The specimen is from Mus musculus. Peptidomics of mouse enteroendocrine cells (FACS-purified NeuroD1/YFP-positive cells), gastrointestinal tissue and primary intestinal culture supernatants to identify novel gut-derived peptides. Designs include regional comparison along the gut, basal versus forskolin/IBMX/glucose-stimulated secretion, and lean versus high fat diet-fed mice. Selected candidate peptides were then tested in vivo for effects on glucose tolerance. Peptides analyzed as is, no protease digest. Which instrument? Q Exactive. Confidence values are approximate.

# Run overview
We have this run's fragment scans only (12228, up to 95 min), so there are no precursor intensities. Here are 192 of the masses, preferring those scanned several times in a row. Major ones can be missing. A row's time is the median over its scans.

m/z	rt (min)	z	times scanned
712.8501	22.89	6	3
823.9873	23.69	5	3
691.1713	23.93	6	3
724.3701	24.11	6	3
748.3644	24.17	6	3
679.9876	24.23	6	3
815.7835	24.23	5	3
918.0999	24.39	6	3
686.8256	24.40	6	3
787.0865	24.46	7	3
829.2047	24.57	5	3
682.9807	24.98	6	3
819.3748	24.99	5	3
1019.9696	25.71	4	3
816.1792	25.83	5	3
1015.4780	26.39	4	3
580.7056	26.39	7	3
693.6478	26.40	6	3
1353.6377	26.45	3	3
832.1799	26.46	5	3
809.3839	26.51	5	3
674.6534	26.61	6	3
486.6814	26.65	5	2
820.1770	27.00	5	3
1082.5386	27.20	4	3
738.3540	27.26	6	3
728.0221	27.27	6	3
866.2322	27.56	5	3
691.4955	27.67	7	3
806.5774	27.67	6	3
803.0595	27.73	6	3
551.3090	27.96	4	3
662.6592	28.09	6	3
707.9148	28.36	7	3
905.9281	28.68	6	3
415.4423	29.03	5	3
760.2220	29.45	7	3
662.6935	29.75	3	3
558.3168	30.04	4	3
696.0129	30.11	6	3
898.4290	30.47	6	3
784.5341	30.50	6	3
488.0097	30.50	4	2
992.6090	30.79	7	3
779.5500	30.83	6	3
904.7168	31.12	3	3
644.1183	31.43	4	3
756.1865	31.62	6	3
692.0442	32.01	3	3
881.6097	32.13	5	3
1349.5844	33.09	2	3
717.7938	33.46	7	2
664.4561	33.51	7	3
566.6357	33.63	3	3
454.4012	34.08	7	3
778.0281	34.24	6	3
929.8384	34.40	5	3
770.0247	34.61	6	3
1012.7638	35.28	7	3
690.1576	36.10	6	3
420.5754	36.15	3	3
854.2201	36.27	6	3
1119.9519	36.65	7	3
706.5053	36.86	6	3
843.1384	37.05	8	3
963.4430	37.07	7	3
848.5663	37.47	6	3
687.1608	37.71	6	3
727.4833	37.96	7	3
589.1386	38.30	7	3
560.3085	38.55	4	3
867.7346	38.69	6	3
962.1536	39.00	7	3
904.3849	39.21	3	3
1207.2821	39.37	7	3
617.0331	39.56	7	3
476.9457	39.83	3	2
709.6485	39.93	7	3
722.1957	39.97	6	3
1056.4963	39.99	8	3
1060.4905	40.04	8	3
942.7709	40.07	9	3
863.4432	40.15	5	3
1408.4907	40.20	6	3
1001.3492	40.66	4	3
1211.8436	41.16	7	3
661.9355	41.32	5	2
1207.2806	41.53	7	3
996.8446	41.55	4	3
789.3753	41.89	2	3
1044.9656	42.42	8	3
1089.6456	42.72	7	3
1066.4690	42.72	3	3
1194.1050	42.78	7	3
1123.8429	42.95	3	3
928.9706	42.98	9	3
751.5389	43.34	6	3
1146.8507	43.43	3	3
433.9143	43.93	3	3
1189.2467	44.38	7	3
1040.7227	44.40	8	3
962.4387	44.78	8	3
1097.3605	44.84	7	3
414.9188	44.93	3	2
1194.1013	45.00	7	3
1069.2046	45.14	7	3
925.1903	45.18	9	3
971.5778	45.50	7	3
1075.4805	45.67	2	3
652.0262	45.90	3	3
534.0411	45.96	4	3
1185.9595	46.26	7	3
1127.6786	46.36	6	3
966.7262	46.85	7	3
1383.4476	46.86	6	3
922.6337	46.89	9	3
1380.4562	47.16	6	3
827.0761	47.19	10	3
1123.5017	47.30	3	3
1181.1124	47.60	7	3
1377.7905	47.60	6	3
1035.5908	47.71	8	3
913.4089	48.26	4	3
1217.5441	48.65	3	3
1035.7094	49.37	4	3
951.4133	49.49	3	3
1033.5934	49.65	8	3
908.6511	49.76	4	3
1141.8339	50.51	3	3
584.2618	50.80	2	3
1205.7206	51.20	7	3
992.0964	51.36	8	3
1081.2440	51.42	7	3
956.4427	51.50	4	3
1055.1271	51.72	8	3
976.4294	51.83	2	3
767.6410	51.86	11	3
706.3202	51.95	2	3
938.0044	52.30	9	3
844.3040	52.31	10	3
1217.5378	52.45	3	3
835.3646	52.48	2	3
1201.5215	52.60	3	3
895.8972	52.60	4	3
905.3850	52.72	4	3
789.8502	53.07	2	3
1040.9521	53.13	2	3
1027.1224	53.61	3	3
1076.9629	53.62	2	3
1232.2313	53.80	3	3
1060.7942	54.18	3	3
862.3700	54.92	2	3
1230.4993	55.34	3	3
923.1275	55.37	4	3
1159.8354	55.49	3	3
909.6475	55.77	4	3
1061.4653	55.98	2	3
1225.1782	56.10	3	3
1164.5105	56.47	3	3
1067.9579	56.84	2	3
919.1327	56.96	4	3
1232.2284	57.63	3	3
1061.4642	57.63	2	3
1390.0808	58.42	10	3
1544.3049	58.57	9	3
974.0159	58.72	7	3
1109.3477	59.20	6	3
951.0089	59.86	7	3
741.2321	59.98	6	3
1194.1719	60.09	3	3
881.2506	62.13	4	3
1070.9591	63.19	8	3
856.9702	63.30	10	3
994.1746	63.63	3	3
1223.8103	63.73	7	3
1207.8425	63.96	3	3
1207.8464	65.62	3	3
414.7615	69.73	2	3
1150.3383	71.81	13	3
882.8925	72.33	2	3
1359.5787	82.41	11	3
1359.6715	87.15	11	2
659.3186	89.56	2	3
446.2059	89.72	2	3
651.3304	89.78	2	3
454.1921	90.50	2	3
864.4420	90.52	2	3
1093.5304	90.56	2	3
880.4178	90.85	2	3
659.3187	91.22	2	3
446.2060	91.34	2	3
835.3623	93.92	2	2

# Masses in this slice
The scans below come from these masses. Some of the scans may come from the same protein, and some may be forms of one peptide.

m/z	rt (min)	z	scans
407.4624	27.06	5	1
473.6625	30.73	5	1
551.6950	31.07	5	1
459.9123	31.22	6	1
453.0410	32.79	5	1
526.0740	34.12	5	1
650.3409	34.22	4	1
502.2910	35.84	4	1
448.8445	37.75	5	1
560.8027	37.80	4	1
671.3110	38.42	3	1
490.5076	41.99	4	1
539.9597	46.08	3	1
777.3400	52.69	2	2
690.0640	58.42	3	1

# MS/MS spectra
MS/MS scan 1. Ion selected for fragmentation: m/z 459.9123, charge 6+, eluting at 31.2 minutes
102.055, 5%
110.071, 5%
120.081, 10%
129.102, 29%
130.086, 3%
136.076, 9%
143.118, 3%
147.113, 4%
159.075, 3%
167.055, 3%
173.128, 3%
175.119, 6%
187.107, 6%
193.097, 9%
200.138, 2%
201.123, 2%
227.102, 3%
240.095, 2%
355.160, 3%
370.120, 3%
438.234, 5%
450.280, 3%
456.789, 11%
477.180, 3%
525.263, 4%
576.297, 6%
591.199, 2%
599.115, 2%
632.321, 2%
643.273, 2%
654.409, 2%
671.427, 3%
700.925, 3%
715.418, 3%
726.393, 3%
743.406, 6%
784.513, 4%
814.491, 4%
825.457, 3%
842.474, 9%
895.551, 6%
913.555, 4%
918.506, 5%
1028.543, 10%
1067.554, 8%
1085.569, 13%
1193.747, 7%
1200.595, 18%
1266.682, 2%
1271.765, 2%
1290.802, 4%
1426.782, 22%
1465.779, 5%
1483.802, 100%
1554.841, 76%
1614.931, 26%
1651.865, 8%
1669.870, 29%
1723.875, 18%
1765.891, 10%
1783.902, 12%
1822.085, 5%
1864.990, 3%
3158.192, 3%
Interpreted peaks: y1 +R (175.119), y5 (671.427), y6 +I (784.513), y7++ +Q (456.789), y11 (1426.782), y12 +G (1483.802), y13 +A (1554.841), y14 +D (1669.870), y15+++ +G (576.297), y16 +G (1783.902), b2++ +KK (129.102), b6 (743.406), b7 +V (842.474), b9 +EG (1028.543), b10 +G (1085.569), b11 +D (1200.595), y5-NH3 (654.409), y7-NH3 (895.551), y12-H2O (1465.779), y14-H2O (1651.865), y16-H2O (1765.891), b6-NH3 (726.393), b7-NH3 (825.457), b10-H2O (1067.554), a6 (715.418), a7 (814.491), E immonium (102.055), H immonium (110.071), F immonium (120.081)
Candidate peptides:
  KKTTHFVEGGDAGNREDQINRLIR | 0.99

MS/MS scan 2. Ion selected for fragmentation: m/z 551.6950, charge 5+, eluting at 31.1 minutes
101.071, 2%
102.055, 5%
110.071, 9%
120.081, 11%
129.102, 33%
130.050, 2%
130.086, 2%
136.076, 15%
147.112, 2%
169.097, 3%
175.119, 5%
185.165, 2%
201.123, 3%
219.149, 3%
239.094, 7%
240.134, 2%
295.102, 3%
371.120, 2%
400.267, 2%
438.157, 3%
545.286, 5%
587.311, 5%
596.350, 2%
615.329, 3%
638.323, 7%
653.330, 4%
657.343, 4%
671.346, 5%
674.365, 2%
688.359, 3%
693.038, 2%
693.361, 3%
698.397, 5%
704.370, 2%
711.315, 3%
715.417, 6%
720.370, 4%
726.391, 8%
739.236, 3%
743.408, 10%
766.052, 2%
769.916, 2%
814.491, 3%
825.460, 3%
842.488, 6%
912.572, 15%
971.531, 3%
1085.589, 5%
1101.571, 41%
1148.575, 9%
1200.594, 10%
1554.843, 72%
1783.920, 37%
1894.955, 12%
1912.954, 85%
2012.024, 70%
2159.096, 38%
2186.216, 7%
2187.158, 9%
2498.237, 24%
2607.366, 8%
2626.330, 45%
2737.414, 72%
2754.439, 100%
Same neutral mass as scan 1, at another charge and at about the same time. Shared peaks include scan 1's b2++, b7, b11, y1, y13 and y16.
Interpreted peaks: y1 +R (175.119), y7 (912.572), y13 (1554.843), y16 +GGD (1783.920), y17 +E (1912.954), y17+++ (638.323), y18 +V (2012.024), y18+++ (671.346), y19 +F (2159.096), y19+++ (720.370), y20++ +H (1148.575), y20+++ (766.052), y22 +TT (2498.237), y23 +K (2626.330), b2++ +KK (129.102), b5 +TTH (596.350), b7 +FV (842.488), b8 +E (971.531), b11 +GGD (1200.594), y17-H2O (1894.955), b6-NH3 (726.391), b7-NH3 (825.460), a7 (814.491), parent (2754.439), Q immonium (101.071), E immonium (102.055), H immonium (110.071), F immonium (120.081)
Candidate peptides:
  KKTTHFVEGGDAGNREDQINRLIR | 0.90

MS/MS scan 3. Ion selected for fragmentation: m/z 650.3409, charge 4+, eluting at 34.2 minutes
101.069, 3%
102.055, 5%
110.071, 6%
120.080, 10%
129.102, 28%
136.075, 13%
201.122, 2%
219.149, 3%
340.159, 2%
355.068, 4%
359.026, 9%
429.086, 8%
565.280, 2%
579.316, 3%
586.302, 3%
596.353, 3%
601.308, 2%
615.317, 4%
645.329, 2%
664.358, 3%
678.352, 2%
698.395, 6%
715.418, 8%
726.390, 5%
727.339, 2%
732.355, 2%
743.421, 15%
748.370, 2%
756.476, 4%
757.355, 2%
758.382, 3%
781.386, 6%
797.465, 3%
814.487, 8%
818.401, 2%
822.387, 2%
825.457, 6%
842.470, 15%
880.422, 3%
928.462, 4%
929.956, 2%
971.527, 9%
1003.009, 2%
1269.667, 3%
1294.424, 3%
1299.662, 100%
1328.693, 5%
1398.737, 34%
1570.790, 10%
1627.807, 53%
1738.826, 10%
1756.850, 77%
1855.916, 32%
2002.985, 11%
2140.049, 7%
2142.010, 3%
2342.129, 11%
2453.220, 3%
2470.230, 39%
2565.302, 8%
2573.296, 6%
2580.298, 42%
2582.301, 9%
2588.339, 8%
Compared with scan 1, this peptide measures about 156.10 Da lighter. The peaks in common include that scan's b2++ and b6. Moved by the same mass: scan 1's y13 to 1398.737 (y12 here), y16 to 1627.807 (y15 here).
Interpreted peaks: y6 (756.476), y11++ (664.358), y12 +A (1398.737), y14 +GD (1570.790), y15 +G (1627.807), y16 +E (1756.850), y17 +V (1855.916), y17++ (928.462), y18 +F (2002.985), y19 +H (2140.049), y21 +TT (2342.129), y21+++ (781.386), y22 +K (2470.230), b2++ +KK (129.102), b5 +TTH (596.353), b6 +F (743.421), b8 +VE (971.527), y16-H2O (1738.826), y22-NH3 (2453.220), b5-NH3 (579.316), b6-NH3 (726.390), b7-NH3 (825.457), a6 (715.418), parent++ (1299.662), TTH internal (340.159), Q immonium (101.069), E immonium (102.055), H immonium (110.071), F immonium (120.080)
Candidate peptides:
  KKTTHFVEGGDAGNREDQINRLI | 0.99

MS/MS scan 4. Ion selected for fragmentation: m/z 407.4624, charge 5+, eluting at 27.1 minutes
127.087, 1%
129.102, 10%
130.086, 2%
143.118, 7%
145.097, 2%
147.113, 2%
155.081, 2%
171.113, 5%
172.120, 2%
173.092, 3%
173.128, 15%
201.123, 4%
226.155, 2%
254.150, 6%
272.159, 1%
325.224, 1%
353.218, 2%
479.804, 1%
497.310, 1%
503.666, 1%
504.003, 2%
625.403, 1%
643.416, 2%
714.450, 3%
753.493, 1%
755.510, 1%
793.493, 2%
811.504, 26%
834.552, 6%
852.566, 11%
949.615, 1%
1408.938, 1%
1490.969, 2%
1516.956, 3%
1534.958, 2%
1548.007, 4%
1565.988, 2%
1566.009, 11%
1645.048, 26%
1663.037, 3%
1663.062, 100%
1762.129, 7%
Interpreted peaks: y1 +K (147.113), y6 (643.416), y7 +A (714.450), y8 +P (811.504), y14+++ (503.666), y15 +G (1566.009), y16 +P (1663.062), y17 +V (1762.129), b2 +VA (171.113), b3 +T (272.159), y1-H2O (129.102), y1-NH3 (130.086), y3-H2O++ (172.120), y6-H2O (625.403), y8-H2O (793.493), y14-H2O (1490.969), y15-H2O (1548.007), y16-H2O (1645.048), b3-H2O (254.150), b4-H2O (353.218), a2 (143.118), PG-CO internal (127.087), AT-CO internal (145.097), PG internal (155.081), AT internal (173.092), TV-CO internal (173.128), TV internal (201.123), PK internal (226.155), KVP internal (325.224), PGTLK internal (497.310), y14+++ isotope (504.003)
Candidate peptides:
  VATVPGTLKKKVPAGPKTLK | 0.90

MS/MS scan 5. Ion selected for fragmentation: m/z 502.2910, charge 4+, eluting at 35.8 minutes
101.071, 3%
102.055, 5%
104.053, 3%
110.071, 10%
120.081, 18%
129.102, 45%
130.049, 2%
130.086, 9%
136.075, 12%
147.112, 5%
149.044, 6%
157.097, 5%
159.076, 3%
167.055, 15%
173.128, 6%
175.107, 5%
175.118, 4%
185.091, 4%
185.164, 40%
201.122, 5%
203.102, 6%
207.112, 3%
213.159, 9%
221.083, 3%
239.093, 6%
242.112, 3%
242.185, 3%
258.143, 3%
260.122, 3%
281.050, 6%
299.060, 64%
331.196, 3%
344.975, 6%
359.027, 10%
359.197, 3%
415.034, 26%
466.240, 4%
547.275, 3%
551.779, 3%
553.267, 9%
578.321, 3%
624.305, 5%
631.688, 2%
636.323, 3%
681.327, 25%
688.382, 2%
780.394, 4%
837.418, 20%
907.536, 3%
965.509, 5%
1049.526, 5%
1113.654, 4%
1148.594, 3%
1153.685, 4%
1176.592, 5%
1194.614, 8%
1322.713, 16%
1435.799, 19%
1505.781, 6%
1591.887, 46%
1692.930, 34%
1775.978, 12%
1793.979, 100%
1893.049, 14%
Interpreted peaks: y1 +R (175.118), y4 +GSF (466.240), y5 +S (553.267), y6 +A (624.305), y7 +G (681.327), y8 +V (780.394), y9 +G (837.418), y10 +K (965.509), y12 +QT (1194.614), y13 +K (1322.713), y14 +L (1435.799), y16 +GV (1591.887), y17 +T (1692.930), y18 +T (1793.979), y19 +V (1893.049), y19+++ (631.688), b2 +LV (213.159), y11-NH3 (1049.526), y18-H2O (1775.978), a2 (185.164), GV-CO internal (129.102), GV internal (157.097), TG internal (159.076), VT-CO internal (173.128), TT-CO internal (175.107), TT-H2O internal (185.091), VT internal (201.122), TT internal (203.102), TTG-H2O internal (242.112), LK internal (242.185), TGV internal (258.143), TTG internal (260.122), Q immonium (101.071), F immonium (120.081)
Candidate peptides:
  LVTTGVLKQTKGVGASGSFR | 0.99

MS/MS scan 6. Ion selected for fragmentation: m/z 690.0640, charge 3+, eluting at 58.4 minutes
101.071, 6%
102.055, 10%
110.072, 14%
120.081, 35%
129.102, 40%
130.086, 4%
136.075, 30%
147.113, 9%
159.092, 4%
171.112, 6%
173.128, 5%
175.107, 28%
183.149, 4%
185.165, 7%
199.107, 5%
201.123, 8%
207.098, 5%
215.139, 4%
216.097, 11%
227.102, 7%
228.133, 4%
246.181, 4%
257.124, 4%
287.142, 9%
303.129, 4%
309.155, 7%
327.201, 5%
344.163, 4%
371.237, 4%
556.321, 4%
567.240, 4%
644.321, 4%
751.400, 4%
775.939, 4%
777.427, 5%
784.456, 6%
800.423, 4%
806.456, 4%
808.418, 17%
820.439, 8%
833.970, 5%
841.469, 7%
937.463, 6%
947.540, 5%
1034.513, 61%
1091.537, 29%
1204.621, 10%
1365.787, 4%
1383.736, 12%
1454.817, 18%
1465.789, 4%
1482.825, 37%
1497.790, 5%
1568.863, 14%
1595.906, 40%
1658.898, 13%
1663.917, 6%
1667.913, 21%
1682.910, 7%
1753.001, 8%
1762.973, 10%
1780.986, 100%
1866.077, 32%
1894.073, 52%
Interpreted peaks: y2 +VG (175.107), b2 +SQ (216.097), b3 +S (303.129), b6 +LLD (644.321), b7 +R (800.423), b14 (1482.825), b15 +I (1595.906), b16++ +A (833.970), b18 +GG (1780.986), b19 +L (1894.073), b19++ (947.540), y4-H2O (327.201), b14-NH3 (1465.789), b18-H2O (1762.973), a18 (1753.001), a19 (1866.077), LGG internal (228.133), Q immonium (101.071), E immonium (102.055)
Candidate peptides:
  SQSLLDRKEVLGGVIAGGLVG | 0.99

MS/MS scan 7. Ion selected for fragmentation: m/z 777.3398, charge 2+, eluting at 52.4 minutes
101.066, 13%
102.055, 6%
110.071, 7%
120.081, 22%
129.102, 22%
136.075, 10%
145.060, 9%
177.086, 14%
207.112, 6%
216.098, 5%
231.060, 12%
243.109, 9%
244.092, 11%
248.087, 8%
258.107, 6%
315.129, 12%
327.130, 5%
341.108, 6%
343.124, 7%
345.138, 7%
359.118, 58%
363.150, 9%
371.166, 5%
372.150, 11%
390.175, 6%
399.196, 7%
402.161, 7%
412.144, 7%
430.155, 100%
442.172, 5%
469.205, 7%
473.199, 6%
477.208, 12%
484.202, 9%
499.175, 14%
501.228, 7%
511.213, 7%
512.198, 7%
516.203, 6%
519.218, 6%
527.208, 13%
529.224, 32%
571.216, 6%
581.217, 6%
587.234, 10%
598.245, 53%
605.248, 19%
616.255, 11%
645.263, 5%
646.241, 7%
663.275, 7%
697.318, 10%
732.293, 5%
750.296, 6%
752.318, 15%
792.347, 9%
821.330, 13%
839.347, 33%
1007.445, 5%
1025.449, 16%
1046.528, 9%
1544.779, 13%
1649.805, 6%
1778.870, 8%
Interpreted peaks: y2 +SA (177.086), y4 +EG (363.150), y7 +GGQ (605.248), y8 +F (752.318), y9 +S (839.347), y11 +SV (1025.449), b2 +DD (231.060), b3 +Q (359.118), b4 +A (430.155), b5 +V (529.224), b6 +S (616.255), y3-H2O (216.098), y4-H2O (345.138), y5-H2O (473.199), y7-H2O (587.234), y11-H2O (1007.445), b3-H2O (341.108), b4-H2O (412.144), b5-H2O (511.213), b5-NH3 (512.198), b6-H2O (598.245), b7-H2O (697.318), a4 (402.161), a5 (501.228), GS internal (145.060), GGQ internal (243.109), DQ internal (244.092), QE internal (258.107), DQA internal (315.129), GGQE internal (372.150), FGGQ internal (390.175), E immonium (102.055), F immonium (120.081)
Candidate peptides:
  DDQAVSVSFGGQEGSA | 0.99

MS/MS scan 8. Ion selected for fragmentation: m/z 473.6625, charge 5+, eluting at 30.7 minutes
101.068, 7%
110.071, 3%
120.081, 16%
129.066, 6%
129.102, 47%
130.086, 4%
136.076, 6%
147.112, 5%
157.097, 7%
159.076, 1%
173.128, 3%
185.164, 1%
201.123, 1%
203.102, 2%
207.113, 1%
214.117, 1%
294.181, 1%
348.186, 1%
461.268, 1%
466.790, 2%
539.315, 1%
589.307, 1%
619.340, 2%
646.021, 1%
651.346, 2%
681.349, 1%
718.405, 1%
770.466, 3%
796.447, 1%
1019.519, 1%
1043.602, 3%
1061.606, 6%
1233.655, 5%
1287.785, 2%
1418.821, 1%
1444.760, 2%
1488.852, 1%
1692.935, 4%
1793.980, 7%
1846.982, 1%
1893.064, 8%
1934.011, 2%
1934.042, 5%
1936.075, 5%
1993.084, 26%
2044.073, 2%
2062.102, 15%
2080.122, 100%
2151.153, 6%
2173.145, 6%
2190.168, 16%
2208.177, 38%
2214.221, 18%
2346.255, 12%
Interpreted peaks: y1 +K (147.112), y2 +F (294.181), y8++ (466.790), y9 +E (1061.606), y11 +GD (1233.655), y17 (1936.075), y17+++ (646.021), y18 +G (1993.084), y19 +S (2080.122), y20 +A (2151.153), y21 +G (2208.177), b2 +GV (157.097), b3 +G (214.117), y1-NH3 (130.086), y3-NH3 (348.186), y9-H2O (1043.602), y19-H2O (2062.102), y21-H2O (2190.168), a2 (129.102), GA internal (129.066), AS internal (159.076), F immonium (120.081)
Candidate peptides:
  GVGASGSFRLAKGDEPKRSVAFK | 0.90

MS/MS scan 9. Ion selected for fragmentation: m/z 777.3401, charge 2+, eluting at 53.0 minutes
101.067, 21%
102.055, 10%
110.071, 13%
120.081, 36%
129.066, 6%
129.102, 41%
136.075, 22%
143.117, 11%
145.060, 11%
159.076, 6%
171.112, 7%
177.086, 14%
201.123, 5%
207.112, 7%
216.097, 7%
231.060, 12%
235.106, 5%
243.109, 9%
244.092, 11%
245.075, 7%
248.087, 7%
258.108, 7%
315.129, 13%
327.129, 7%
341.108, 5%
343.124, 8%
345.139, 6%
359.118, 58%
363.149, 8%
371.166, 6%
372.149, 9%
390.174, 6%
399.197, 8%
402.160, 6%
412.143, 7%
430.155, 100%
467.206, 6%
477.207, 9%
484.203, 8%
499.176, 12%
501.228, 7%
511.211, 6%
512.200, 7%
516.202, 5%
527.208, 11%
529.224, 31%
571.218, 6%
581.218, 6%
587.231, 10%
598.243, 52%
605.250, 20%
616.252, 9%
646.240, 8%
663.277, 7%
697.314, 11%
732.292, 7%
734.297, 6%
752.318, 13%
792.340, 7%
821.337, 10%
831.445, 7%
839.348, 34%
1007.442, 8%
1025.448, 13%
The same precursor as scan 7. The peaks in common include scan 7's b5, b6, y2, y4, y7, y8, y9 and y11.
Interpreted peaks: y2 +SA (177.086), y4 +EG (363.149), y7 +GGQ (605.250), y8 +F (752.318), y9 +S (839.348), y11 +SV (1025.448), b2 +DD (231.060), b3 +Q (359.118), b4 +A (430.155), b5 +V (529.224), b6 +S (616.252), y2-H2O (159.076), y3-H2O (216.097), y4-H2O (345.139), y9-H2O (821.337), y11-H2O (1007.442), b3-H2O (341.108), b4-H2O (412.143), b5-H2O (511.211), b5-NH3 (512.200), b6-H2O (598.243), b7-H2O (697.314), a4 (402.160), a5 (501.228), AV-CO internal (143.117), GS internal (145.060), AV internal (171.112), SF-CO internal (207.112), SF internal (235.106), GGQ internal (243.109), DQ internal (244.092), QE internal (258.108), DQA internal (315.129), GGQE internal (372.149), FGGQ internal (390.174), E immonium (102.055), F immonium (120.081)
Candidate peptides:
  DDQAVSVSFGGQEGSA | 0.99

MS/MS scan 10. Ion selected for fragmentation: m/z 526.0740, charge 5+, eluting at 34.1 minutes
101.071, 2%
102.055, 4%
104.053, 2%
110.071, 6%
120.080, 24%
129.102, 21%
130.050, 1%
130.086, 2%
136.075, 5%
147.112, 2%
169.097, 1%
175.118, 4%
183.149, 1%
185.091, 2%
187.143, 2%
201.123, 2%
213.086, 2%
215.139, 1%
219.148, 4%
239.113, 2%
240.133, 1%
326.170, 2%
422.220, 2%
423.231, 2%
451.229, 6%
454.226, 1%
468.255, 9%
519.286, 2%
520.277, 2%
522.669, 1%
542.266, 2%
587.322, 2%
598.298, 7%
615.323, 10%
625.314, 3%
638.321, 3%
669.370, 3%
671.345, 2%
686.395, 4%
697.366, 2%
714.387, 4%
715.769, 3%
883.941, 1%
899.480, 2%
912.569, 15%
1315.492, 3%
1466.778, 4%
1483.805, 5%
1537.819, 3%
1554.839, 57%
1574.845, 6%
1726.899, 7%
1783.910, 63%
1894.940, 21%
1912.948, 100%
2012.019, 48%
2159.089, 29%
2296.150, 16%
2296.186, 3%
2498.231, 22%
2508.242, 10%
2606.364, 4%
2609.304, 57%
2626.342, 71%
Compared with scan 1, the neutral mass is about 128.10 Da lighter. Shared peaks include scan 1's y1, y12, y13 and y16. Shifted by that mass: scan 1's b6 to 615.323 (b5 here), b7 to 714.387 (b6 here).
Interpreted peaks: y1 +R (175.118), y7 (912.569), y12 (1483.805), y13 +A (1554.839), y15 +GD (1726.899), y16 +G (1783.910), y17 +E (1912.948), y17+++ (638.321), y18 +V (2012.019), y18+++ (671.345), y19 +F (2159.089), y20 +H (2296.150), y22 +TT (2498.231), b4 (468.255), b5 +F (615.323), b6 +V (714.387), b7++ +E (422.220), y12-NH3 (1466.778), y13-NH3 (1537.819), y16-NH3++ (883.941), y17-H2O (1894.940), b4-NH3 (451.229), b5-NH3 (598.298), b6-NH3 (697.366), a6 (686.395), parent-NH3^5 (522.669), parent (2626.342), TH internal (239.113), Q immonium (101.071), E immonium (102.055), H immonium (110.071), F immonium (120.080)
Candidate peptides:
  KTTHFVEGGDAGNREDQINRLIR | 0.99

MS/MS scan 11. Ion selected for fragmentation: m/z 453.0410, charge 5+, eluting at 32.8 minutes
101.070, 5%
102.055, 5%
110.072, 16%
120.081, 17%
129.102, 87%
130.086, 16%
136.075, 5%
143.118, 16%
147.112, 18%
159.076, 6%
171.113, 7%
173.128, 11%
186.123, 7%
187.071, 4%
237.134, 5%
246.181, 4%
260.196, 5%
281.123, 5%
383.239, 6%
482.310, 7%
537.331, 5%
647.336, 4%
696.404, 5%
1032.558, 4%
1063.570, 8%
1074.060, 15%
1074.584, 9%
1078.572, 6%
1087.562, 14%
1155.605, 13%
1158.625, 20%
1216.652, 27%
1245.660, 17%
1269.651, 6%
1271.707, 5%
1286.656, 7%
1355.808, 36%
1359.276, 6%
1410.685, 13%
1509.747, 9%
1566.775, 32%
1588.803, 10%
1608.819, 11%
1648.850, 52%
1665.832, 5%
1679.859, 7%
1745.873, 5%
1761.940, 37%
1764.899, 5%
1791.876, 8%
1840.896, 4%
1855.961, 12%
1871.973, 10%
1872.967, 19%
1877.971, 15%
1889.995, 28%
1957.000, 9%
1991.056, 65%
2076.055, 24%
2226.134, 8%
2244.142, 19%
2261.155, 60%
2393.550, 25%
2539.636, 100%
Interpreted peaks: y1 +K (147.112), y10 (1155.605), y14 (1648.850), y15 +I (1761.940), y16 +Q (1889.995), y18 +GE (2076.055), b2 +GK (186.123), b16 (1855.961), b17 +T (1957.000), y1-H2O (129.102), y1-NH3 (130.086), y16-H2O (1871.973), y16-NH3 (1872.967), Q immonium (101.070), E immonium (102.055), H immonium (110.072), F immonium (120.081)
Candidate peptides:
  GKGEQIAREHGIRFFETSAK | 0.90

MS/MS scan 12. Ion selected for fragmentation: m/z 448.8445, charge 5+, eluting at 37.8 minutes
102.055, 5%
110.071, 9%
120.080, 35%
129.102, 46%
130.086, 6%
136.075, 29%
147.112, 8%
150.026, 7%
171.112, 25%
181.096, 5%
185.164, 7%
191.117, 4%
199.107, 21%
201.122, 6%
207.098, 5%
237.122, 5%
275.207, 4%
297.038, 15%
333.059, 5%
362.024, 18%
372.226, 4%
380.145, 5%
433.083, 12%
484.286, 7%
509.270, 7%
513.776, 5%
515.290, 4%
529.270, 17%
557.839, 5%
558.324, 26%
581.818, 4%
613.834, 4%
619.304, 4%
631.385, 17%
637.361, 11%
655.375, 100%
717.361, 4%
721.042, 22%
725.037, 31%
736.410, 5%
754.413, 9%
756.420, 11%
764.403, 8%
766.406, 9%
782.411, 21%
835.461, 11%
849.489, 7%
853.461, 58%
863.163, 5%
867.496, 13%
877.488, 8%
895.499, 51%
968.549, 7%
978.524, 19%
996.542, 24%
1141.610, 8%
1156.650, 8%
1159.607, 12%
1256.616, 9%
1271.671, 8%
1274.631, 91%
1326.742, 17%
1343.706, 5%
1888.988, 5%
Interpreted peaks: y1 +K (147.112), y2 +K (275.207), y5 +PGE (558.324), y6 +P (655.375), y7 +T (756.420), b4 (529.270), b7 +PGV (782.411), b8 +I (895.499), b9 +T (996.542), b10 +Y (1159.607), b11 +D (1274.631), y1-H2O (129.102), y1-NH3 (130.086), y6-H2O (637.361), y8-H2O (835.461), b7-H2O (764.403), b8-H2O (877.488), b9-H2O (978.524), b11-H2O (1256.616), a1 (102.055), a7 (754.413), a8 (867.496), a9 (968.549), PT-CO internal (171.112), PT-H2O internal (181.096), PT internal (199.107), TYD internal (380.145), PPGEK internal (509.270), Y immonium (136.075)
Candidate peptides:
  EKRDPGVITYDLPTPPGEKK | 0.99

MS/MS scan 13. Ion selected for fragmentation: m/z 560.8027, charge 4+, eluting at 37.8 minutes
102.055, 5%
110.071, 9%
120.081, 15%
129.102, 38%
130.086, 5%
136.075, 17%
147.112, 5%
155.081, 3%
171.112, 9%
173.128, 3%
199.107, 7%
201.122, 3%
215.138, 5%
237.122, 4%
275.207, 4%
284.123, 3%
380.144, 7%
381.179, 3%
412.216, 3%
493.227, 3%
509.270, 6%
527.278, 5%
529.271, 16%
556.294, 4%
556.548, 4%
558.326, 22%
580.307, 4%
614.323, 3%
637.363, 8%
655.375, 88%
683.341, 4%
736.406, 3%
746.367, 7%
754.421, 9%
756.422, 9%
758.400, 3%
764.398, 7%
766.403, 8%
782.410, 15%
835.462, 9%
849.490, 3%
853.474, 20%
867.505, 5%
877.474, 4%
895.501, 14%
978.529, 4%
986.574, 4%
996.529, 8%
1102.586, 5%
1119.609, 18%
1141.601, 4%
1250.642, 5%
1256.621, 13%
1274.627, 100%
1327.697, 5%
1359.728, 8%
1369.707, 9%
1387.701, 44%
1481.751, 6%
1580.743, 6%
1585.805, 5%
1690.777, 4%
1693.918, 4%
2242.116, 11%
The same neutral mass as scan 12, in a different charge state and at about the same time. Shared peaks include scan 12's b8, b9, b11, y1, y2, y5, y6 and y7.
Interpreted peaks: y1 +K (147.112), y2 +K (275.207), y5 +PGE (558.326), y6 +P (655.375), y7 +T (756.422), y8 +P (853.474), b4 (529.271), b6 +PG (683.341), b7 +V (782.410), b8 +I (895.501), b9 +T (996.529), b10++ +Y (580.307), b11 +D (1274.627), b12 +L (1387.701), b14 +PT (1585.805), y1-H2O (129.102), y1-NH3 (130.086), y6-H2O (637.363), y8-H2O (835.462), y11-NH3++ (614.323), y12-H2O (1327.697), y16-H2O (1693.918), b7-H2O (764.398), b8-H2O (877.474), b9-H2O (978.529), b10-H2O (1141.601), b11-H2O (1256.621), b12-H2O (1369.707), a1 (102.055), a7 (754.421), a8 (867.505), a12 (1359.728), parent-H2O++++ (556.294), parent-NH3++++ (556.548), PG internal (155.081), PT-CO internal (171.112), PT internal (199.107), IT internal (215.138), PGE internal (284.123), TYD internal (380.144), PGEK internal (412.216), ITYD internal (493.227), PPGEK internal (509.270), Y immonium (136.075)
Candidate peptides:
  EKRDPGVITYDLPTPPGEKK | 0.99

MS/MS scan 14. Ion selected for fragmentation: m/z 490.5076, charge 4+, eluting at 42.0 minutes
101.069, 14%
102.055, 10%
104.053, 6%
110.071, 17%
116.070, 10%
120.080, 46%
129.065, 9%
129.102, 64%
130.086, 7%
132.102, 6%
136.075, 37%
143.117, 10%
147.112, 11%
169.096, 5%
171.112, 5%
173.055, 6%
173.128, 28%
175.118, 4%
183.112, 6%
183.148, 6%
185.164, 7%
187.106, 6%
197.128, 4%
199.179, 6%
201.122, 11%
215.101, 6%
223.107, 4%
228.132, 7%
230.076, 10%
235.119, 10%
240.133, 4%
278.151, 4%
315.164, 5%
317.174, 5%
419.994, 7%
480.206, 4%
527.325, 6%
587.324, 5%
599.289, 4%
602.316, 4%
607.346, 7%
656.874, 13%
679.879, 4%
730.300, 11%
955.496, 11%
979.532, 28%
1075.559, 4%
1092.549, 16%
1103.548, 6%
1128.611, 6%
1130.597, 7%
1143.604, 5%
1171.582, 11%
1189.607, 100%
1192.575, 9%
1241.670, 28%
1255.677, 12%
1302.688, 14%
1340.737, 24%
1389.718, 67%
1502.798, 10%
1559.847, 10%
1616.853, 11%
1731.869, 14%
Interpreted peaks: y8 (955.496), y9 +H (1092.549), y10 +P (1189.607), y11 +I (1302.688), y12 +S (1389.718), y13 +L (1502.798), y14 +G (1559.847), y15 +G (1616.853), y16 +D (1731.869), b2 +GA (129.065), b3 +V (228.132), b13 (1192.575), y10-H2O (1171.582), a2 (101.069), AV-CO internal (143.117), AV internal (171.112), DG internal (173.055), LS-CO internal (173.128), LS-H2O internal (183.112), VD-CO internal (187.106), LS internal (201.122), VD internal (215.101), DGG internal (230.076), PH internal (235.119), GGLS internal (315.164), H immonium (110.071), F immonium (120.080), Y immonium (136.075)
Candidate peptides:
  GAVDGGLSIPHSTKRFPGY | 0.99

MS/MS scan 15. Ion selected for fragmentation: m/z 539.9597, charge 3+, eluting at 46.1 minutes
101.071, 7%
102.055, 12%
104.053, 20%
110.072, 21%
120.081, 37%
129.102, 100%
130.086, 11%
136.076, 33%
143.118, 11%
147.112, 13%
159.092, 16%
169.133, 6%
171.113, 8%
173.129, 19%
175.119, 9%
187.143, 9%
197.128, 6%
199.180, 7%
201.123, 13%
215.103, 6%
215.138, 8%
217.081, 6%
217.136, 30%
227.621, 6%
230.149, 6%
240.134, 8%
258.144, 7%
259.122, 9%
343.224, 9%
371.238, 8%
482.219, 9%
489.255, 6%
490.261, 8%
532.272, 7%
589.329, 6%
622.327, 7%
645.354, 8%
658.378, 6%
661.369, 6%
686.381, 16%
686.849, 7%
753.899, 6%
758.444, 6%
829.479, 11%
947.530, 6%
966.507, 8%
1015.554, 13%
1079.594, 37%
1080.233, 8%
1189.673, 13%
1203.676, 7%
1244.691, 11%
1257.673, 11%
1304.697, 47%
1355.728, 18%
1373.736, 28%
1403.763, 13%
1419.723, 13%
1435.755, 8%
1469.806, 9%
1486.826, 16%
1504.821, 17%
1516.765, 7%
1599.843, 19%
Interpreted peaks: y1 +K (147.112), y4 +QEQ (532.272), y5 +L (645.354), y6 +L (758.444), y7 +A (829.479), y8 +W (1015.554), y10 +TK (1244.691), y11 +E (1373.736), y12 +L (1486.826), y1-H2O (129.102), y1-NH3 (130.086), y2-NH3 (258.144), y11-H2O (1355.728), y12-NH3 (1469.806), a2 (217.136), Q immonium (101.071), E immonium (102.055), M immonium (104.053), W immonium (159.092)
Candidate peptides:
  MLETKWALLQEQK | 0.99

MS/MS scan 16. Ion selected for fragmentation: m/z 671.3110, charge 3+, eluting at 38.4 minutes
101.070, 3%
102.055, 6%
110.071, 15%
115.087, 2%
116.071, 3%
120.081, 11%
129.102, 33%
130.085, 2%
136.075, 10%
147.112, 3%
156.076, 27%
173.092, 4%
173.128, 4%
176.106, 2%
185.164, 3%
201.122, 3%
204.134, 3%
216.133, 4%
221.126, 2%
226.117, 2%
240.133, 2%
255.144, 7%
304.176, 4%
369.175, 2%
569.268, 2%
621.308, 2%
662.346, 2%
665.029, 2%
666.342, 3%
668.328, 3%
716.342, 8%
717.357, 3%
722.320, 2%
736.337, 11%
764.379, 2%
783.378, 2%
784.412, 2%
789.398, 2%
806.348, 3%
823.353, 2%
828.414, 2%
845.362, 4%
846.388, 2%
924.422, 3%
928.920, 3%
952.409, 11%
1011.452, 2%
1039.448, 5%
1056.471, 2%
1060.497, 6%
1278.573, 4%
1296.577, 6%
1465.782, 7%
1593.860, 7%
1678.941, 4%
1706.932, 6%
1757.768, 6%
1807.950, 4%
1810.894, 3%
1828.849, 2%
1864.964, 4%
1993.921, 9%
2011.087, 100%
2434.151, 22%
Interpreted peaks: y1 +H (156.076), y2 +V (255.144), y5 +NAE (569.268), y6 +F (716.342), y7 +E (845.362), y9 +SK (1060.497), y14++ (806.348), b2 +RF (304.176), b3++ +P (201.122), b5 +GY (621.308), b6 +D (736.337), b8 +SE (952.409), b9 +S (1039.448), b11 +KE (1296.577), b12++ +F (722.320), b15 +NAE (1757.768), b16++ +V (928.920), b11-H2O (1278.573), a8 (924.422), a9 (1011.452), E immonium (102.055), H immonium (110.071), F immonium (120.081), Y immonium (136.075)
Candidate peptides:
  RFPGYDSESKEFNAEVH | 0.99

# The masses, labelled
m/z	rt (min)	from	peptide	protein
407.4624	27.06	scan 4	VATVPGTLKKKVPAGPKTLK	Rpl7
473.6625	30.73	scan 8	GVGASGSFRLAKGDEPKRSVAFK	H1-0
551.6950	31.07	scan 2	KKTTHFVEGGDAGNREDQINRLIR	Rpl7
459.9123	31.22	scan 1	KKTTHFVEGGDAGNREDQINRLIR	Rpl7
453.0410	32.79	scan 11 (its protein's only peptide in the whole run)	GKGEQIAREHGIRFFETSAK	Rab10 (rests on one peptide)
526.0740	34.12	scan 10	KTTHFVEGGDAGNREDQINRLIR	Rpl7
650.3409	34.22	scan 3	KKTTHFVEGGDAGNREDQINRLI	Rpl7
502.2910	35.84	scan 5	LVTTGVLKQTKGVGASGSFR	H1-0
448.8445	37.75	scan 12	EKRDPGVITYDLPTPPGEKK	Vars1
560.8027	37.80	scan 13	EKRDPGVITYDLPTPPGEKK	Vars1
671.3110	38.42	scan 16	RFPGYDSESKEFNAEVH	Rpl5
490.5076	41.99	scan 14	GAVDGGLSIPHSTKRFPGY	Rpl5
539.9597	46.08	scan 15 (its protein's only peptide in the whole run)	MLETKWALLQEQK	Krt7 (or a close relative) (rests on one peptide)
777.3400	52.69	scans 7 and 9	DDQAVSVSFGGQEGSA	Defa21
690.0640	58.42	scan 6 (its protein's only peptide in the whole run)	SQSLLDRKEVLGGVIAGGLVG	Sdc1 (rests on one peptide)

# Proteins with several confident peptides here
- Scans 1, 2, 3, 4 and 10: 4 peptides of Large ribosomal subunit protein uL30 (Rpl7, P14148). These scans cover residues 11-30 and 244-267 of its 270 residues.
- Scans 5 and 8: 2 peptides of Histone H1.0 (H1-0, P10922). These scans cover residues 75-108 of its 194 residues.
- Scans 14 and 16: 2 peptides of Large ribosomal subunit protein uL18 (Rpl5, P47962). These scans cover residues 165-195 of its 297 residues.